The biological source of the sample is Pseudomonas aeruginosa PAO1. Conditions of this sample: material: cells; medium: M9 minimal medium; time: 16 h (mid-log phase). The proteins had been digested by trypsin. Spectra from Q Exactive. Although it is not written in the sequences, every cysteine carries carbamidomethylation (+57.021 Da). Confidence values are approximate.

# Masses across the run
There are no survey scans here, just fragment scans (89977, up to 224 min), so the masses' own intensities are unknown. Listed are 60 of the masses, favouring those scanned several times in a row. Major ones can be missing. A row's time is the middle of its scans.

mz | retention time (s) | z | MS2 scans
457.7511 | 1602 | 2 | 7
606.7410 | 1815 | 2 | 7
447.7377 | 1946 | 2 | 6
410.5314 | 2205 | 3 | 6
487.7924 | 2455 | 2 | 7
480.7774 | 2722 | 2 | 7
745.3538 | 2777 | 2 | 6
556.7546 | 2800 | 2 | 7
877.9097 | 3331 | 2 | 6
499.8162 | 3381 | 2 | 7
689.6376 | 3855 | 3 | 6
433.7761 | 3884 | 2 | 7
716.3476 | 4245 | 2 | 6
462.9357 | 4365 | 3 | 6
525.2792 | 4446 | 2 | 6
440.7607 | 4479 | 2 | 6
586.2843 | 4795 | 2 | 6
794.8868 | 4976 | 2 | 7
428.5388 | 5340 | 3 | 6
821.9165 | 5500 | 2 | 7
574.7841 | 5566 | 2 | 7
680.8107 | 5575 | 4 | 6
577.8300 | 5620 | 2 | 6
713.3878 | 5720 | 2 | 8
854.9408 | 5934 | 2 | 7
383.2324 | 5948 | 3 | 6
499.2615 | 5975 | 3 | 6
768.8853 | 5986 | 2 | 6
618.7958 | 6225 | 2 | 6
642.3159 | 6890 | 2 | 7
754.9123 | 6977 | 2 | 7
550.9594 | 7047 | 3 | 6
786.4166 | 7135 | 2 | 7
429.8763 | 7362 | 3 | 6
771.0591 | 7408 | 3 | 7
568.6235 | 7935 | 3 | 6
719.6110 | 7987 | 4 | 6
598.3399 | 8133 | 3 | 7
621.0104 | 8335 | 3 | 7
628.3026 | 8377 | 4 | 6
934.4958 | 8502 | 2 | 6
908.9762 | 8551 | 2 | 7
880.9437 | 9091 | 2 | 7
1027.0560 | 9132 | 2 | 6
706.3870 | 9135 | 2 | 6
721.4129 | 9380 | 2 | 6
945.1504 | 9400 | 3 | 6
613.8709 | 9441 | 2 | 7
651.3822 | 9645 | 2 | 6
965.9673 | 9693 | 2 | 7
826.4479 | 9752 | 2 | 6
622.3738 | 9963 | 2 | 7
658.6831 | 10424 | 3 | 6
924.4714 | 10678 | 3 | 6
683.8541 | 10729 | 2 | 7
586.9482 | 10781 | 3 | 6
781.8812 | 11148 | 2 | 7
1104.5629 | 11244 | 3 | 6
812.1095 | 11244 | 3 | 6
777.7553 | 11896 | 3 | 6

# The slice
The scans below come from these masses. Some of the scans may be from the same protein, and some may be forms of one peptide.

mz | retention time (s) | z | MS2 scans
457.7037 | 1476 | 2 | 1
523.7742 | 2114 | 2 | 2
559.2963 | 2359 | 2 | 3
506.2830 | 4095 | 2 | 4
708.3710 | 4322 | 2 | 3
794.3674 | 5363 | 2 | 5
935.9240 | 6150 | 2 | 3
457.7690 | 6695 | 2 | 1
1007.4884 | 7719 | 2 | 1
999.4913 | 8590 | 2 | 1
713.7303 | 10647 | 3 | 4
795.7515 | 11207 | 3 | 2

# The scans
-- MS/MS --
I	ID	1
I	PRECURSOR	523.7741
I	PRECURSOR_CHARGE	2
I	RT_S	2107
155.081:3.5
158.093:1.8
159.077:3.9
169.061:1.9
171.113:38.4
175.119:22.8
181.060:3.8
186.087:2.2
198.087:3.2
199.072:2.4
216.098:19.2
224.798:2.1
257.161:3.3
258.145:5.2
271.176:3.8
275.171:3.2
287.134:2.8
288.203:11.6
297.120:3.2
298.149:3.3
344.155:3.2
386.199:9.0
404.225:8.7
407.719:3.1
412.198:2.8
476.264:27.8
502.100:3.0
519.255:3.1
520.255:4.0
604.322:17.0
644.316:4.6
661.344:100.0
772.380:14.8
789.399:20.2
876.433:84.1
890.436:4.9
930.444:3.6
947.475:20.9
Assigned peaks:
175.12	y(1) +R
288.20	y(2) +I
476.26	y(4) +GM
604.32	y(5) +Q
661.34	y(6) +G
789.40	y(7) +Q
876.43	y(8) +S
947.48	y(9) +A
171.11	b(2) +VA
258.15	b(3) +S
386.20	b(4) +Q
158.09	y(1)-NH3
271.18	y(2)-NH3
644.32	y(6)-NH3
772.38	y(7)-NH3
930.44	y(9)-NH3
159.08	internal-AS
186.09	internal-QG
198.09	internal-SQ-H2O
216.10	internal-SQ
287.13	internal-ASQ
344.16	internal-ASQG
Proposed peptide: VASQGQGMIR [99%]
Source protein: Glycine zipper domain-containing protein (PA0070, Q9I762)

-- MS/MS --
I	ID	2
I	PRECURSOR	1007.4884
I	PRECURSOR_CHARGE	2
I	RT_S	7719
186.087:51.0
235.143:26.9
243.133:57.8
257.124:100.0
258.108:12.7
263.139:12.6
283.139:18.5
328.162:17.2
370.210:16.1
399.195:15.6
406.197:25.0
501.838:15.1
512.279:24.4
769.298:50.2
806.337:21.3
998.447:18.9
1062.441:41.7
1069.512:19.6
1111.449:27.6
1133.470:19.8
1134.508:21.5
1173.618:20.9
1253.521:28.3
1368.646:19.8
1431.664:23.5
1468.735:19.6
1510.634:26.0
Assigned peaks:
806.34	y(6)
1062.44	y(10)
1431.66	y(15)
186.09	b(2) +NA
257.12	b(3) +A
370.21	b(4) +L
512.28	b(6) +AA
Proposed peptide: NAALAAAGGALAGGAAGYYM[Oxidation]EK [90%]
Source protein: Glycine zipper domain-containing protein (PA0070, Q9I762)
Another precursor seems to contribute: LEYVGEAAANLDGGYDDDK (2+, m/z 1007.94): b(2) 243.13, b(3) 406.20, y(7) 769.30, y(10) 1111.45, y(12) 1253.52, y(15) 1510.63

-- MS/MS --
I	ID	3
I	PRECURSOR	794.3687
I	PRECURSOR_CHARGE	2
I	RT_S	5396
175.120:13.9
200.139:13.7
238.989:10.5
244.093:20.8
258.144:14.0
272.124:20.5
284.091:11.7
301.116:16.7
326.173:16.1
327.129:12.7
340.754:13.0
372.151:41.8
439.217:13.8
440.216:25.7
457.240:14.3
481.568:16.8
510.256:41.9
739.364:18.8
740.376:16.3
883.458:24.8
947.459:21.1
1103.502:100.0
Assigned peaks:
439.22	y(3) +YEK
510.26	y(4) +A
739.36	y(6) +TQ
1103.50	y(9) +SNY
372.15	b(4)
258.14	y(2)-H2O
244.09	internal-EN
301.12	internal-GEN
Proposed peptide: AGENISNYTQAYEK [90%]
Source protein: Glycine zipper domain-containing protein (PA0070, Q9I762)

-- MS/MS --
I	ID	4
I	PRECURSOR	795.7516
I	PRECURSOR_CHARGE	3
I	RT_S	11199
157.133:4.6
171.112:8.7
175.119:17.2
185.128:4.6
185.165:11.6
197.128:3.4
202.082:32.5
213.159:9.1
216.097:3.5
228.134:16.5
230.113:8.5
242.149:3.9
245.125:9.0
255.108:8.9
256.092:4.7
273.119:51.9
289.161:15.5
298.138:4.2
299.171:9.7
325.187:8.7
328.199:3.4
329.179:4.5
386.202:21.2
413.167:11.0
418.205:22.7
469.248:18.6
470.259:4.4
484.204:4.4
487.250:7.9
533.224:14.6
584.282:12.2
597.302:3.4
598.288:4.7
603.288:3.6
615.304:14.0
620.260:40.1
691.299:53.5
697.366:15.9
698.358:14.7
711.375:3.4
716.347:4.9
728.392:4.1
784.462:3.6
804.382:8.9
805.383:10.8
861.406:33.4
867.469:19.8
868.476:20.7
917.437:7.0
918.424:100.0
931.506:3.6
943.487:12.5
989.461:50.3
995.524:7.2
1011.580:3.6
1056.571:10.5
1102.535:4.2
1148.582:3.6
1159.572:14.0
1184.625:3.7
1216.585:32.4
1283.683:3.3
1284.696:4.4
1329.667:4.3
Assigned peaks:
175.12	y(1) +R
289.16	y(2) +N
418.21	y(3) +E
533.22	y(4) +D
620.26	y(5) +S
691.30	y(6) +A
804.38	y(7) +L
861.41	y(8) +G
918.42	y(9) +G
989.46	y(10) +A
1102.54	y(11) +L
1159.57	y(12) +G
1216.59	y(13) +G
1329.67	y(14) +L
202.08	b(2) +NS
273.12	b(3) +A
386.20	b(4) +I
487.25	b(5) +T
615.30	b(7) +GA
728.39	b(8) +I
943.49	b(11) +TGG
1056.57	b(12) +L
1283.68	b(15) +LGG
255.11	b(3)-H2O
256.09	b(3)-NH3
597.30	b(7)-H2O
598.29	b(7)-NH3
711.38	b(8)-NH3
245.13	a(3)
157.13	internal-AI-CO
171.11	internal-GL
185.13	internal-AI
216.10	internal-TGG
228.13	internal-GGL
230.11	internal-TGA
242.15	internal-GAI
299.17	internal-GGLA
329.18	internal-ITGG
1284.70	b(15) 13C
Proposed peptide: NSAITGAITGGLLGGLAGGLASDENR [99%]
Source protein: Glycine zipper domain-containing protein (PA0070, Q9I762)
Another precursor seems to contribute: LVGSEETPAEDASTQGLIDFFR (3+, m/z 794.72): b(2) 213.16, y(4) 584.28, y(5) 697.37, b(7) 716.35, y(7) 867.47, y(8) 995.52

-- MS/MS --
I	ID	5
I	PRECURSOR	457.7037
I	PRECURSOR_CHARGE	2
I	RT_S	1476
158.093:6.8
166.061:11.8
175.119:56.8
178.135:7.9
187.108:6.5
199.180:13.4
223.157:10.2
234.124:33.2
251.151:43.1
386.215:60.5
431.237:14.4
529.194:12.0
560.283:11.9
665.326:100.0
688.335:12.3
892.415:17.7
Assigned peaks: none made
Proposed peptide: no confident match

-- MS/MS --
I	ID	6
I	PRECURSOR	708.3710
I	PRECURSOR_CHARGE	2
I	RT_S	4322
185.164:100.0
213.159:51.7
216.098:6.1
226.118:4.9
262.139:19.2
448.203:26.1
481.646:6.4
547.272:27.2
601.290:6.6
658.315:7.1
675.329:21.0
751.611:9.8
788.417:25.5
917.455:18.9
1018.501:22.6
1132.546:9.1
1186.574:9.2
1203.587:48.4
Assigned peaks: none made
Proposed peptide: no confident match

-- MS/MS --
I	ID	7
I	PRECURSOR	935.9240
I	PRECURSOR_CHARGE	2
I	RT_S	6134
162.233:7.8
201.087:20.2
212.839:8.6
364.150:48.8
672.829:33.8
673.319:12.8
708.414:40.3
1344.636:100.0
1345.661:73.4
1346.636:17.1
Assigned peaks:
708.41	y(6)
1344.64	y(11)
201.09	b(2) +AE
364.15	b(3) +Y
Proposed peptide: AEYYPSCYEPVSHLR [90%]
Source protein: Glycine zipper domain-containing protein (PA0070, Q9I762)

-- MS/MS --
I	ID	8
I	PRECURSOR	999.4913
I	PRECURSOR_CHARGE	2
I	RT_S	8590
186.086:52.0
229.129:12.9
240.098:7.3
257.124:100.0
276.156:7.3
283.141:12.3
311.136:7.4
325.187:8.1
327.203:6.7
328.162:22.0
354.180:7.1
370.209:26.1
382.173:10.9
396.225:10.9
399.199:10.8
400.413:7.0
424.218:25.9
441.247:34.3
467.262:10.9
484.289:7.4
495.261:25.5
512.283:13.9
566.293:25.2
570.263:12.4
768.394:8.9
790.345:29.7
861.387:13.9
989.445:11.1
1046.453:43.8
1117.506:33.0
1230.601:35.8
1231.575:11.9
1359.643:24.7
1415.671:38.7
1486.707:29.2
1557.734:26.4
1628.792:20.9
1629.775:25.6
Relative to scan 2, this peptide measures about 15.99 Da lighter. Shared peaks include scan 2's b(2), b(3), b(4) and b(6). Shifted by that mass: scan 2's y(6) to 790.35, y(10) to 1046.45, y(15) to 1415.67.
Assigned peaks:
276.16	y(2) +EK
570.26	y(4) +YM
790.35	y(6) +GY
861.39	y(7) +A
989.45	y(9) +GA
1046.45	y(10) +G
1117.51	y(11) +A
1230.60	y(12) +L
1415.67	y(15) +GGA
1486.71	y(16) +A
1557.73	y(17) +A
1628.79	y(18) +A
186.09	b(2) +NA
257.12	b(3) +A
370.21	b(4) +L
441.25	b(5) +A
512.28	b(6) +A
768.39	b(10)
240.10	b(3)-NH3
424.22	b(5)-NH3
495.26	b(6)-NH3
566.29	b(7)-NH3
229.13	a(3)
484.29	a(6)
327.20	internal-AALA
Proposed peptide: NAALAAAGGALAGGAAGYYMEK [99%]
Source protein: Glycine zipper domain-containing protein (PA0070, Q9I762)

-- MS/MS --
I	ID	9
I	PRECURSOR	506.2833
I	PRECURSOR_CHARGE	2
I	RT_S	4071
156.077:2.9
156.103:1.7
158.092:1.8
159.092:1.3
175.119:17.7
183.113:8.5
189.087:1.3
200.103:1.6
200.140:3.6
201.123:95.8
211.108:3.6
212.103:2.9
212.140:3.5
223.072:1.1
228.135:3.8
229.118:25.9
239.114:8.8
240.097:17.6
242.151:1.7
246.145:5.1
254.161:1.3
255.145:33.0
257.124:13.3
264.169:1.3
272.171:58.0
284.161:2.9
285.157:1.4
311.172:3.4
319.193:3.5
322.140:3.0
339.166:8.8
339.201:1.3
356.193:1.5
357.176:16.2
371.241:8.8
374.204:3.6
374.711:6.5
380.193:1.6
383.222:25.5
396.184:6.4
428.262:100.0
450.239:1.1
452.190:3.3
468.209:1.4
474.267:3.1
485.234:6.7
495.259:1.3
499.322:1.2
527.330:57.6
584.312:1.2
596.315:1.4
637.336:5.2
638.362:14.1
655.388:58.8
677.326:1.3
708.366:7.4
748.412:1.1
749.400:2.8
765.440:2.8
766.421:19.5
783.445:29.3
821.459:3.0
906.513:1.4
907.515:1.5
Assigned peaks:
175.12	y(1) +R
272.17	y(2) +P
371.24	y(3) +V
428.26	y(4) +G
527.33	y(5) +V
264.17	y(5)²⁺
655.39	y(6) +Q
783.45	y(7) +Q
229.12	b(2) +DL
357.18	b(3) +Q
485.23	b(4) +Q
158.09	y(1)-NH3
254.16	y(2)-H2O
255.15	y(2)-NH3
638.36	y(6)-NH3
766.42	y(7)-NH3
211.11	b(2)-H2O
339.17	b(3)-H2O
468.21	b(4)-NH3
201.12	a(2)
200.14	internal-QV-CO
228.14	internal-QV
242.15	internal-LQ
257.12	internal-QQ
285.16	internal-QVG
356.19	internal-QQV
Proposed peptide: DLQQVGVPR [99%]
Source protein: Glycine zipper domain-containing protein (PA0070, Q9I762)

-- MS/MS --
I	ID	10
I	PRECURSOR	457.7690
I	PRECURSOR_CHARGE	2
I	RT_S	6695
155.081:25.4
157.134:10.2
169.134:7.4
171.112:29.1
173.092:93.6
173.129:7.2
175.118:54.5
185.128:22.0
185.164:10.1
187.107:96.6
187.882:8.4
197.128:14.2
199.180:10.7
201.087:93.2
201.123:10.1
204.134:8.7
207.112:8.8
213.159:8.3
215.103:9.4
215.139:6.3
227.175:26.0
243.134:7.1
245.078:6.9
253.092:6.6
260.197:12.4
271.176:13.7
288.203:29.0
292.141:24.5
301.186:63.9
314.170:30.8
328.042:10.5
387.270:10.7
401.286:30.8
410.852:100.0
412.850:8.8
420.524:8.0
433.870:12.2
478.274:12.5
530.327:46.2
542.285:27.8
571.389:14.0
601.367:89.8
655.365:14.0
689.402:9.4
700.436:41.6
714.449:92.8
Assigned peaks:
175.12	y(1) +R
288.20	y(2) +L
401.29	y(3) +I
530.33	y(4) +E
601.37	y(5) +A
301.19	y(5)²⁺
714.45	y(6) +L
201.09	b(2) +AE
314.17	b(3) +L
271.18	y(2)-NH3
173.09	a(2)
157.13	internal-LA-CO
185.13	internal-LA
199.18	internal-IL-CO
215.14	internal-EL-CO
227.18	internal-IL
243.13	internal-EL
Proposed peptide: AELAEILR [99%]
Source protein: Ribosomal protein uL3 glutamine methyltransferase (prmB, Q9I347)

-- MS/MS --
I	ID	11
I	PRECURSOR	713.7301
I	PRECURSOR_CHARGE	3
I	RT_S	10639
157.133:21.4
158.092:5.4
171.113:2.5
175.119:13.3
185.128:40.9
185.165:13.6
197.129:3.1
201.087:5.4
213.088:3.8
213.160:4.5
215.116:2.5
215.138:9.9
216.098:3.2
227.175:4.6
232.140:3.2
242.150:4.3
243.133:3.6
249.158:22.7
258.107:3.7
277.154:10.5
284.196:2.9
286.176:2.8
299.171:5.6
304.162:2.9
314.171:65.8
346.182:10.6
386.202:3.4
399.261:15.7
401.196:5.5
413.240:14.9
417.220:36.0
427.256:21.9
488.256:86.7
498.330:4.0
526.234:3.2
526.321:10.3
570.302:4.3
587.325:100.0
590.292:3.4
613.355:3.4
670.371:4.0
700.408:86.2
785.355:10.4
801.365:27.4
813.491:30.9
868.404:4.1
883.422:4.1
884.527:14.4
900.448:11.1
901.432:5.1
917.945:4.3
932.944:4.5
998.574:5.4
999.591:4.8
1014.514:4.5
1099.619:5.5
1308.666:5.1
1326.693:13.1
Assigned peaks:
175.12	y(1) +R
232.14	y(2) +G
346.18	y(3) +N
417.22	y(4) +A
488.26	y(5) +A
587.33	y(6) +V
700.41	y(7) +L
813.49	y(8) +L
884.53	y(9) +A
998.57	y(10) +N
1099.62	y(11) +T
185.13	b(2) +LA
314.17	b(3) +E
427.26	b(4) +I
526.32	b(5) +V
613.36	b(6) +S
670.37	b(7) +G
1326.69	b(13)
158.09	y(1)-NH3
215.12	y(2)-NH3
570.30	y(6)-NH3
1308.67	b(13)-H2O
157.13	a(2)
286.18	a(3)
399.26	a(4)
498.33	a(5)
171.11	internal-GL
185.17	internal-IV-CO
201.09	internal-AE
213.16	internal-IV
215.14	internal-EI-CO
216.10	internal-TN
227.18	internal-LL
242.15	internal-LQ
243.13	internal-EI
258.11	internal-QE
284.20	internal-LVA
299.17	internal-GLQ
386.20	internal-SGLQ
413.24	internal-AEIV
Proposed peptide: LAEIVSGLQETNALLVAANGR [99%]
Source protein: Glycine zipper domain-containing protein (PA0070, Q9I762)

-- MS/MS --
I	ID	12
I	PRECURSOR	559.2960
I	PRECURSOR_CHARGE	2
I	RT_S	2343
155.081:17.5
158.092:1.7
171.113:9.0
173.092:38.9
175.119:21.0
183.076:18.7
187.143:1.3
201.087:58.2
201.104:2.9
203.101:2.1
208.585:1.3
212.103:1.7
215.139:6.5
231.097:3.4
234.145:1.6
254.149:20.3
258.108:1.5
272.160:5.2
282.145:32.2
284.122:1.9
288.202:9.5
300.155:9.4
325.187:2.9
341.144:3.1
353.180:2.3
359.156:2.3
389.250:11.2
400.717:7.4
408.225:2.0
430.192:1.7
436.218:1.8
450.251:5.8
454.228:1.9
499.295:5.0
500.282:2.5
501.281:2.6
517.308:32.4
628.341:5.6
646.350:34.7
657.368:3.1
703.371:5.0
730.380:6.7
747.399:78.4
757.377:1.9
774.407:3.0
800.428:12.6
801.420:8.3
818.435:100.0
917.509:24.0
Assigned peaks:
175.12	y(1) +R
288.20	y(2) +I
389.25	y(3) +T
517.31	y(4) +Q
646.35	y(5) +E
747.40	y(6) +T
818.44	y(7) +A
917.51	y(8) +V
201.09	b(2) +EA
300.16	b(3) +V
158.09	y(1)-NH3
499.30	y(4)-H2O
500.28	y(4)-NH3
628.34	y(5)-H2O
800.43	y(7)-H2O
400.72	y(7)-H2O²⁺
450.25	y(8)-H2O²⁺
183.08	b(2)-H2O
282.15	b(3)-H2O
353.18	b(4)-H2O
454.23	b(5)-H2O
173.09	a(2)
272.16	a(3)
171.11	internal-AV
187.14	internal-TI-CO
203.10	internal-TE-CO
215.14	internal-TI
231.10	internal-TE
258.11	internal-EQ
341.14	internal-TEQ-H2O
359.16	internal-TEQ
430.19	internal-ATEQ
Proposed peptide: EAVATEQTIR [99%]
Source protein: Glycine zipper domain-containing protein (PA0070, Q9I762)

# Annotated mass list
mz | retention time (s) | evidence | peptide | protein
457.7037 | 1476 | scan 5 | unlabelled | -
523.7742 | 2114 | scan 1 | VASQGQGMIR | Glycine zipper domain-containing protein (Q9I762)
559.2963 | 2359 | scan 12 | EAVATEQTIR | Glycine zipper domain-containing protein (Q9I762)
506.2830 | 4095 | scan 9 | DLQQVGVPR | Glycine zipper domain-containing protein (Q9I762)
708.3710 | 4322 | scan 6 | unlabelled | -
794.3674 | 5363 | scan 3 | AGENISNYTQAYEK | Glycine zipper domain-containing protein (Q9I762)
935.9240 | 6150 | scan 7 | AEYYPSCYEPVSHLR | Glycine zipper domain-containing protein (Q9I762)
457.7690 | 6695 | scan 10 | AELAEILR | prmB
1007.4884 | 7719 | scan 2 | NAALAAAGGALAGGAAGYYM[Oxidation]EK | Glycine zipper domain-containing protein (Q9I762)
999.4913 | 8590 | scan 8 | NAALAAAGGALAGGAAGYYMEK | Glycine zipper domain-containing protein (Q9I762)
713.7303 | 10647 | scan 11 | LAEIVSGLQETNALLVAANGR | Glycine zipper domain-containing protein (Q9I762)
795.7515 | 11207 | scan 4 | NSAITGAITGGLLGGLAGGLASDENR | Glycine zipper domain-containing protein (Q9I762)

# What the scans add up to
- Scans 1, 2, 3, 4, 7, 8, 9, 11 and 12: 8 peptides of Glycine zipper domain-containing protein (PA0070, Q9I762). These scans cover residues 44-58, 66-91, 94-115, 179-222, 255-264 and 276-285 of its 304 residues.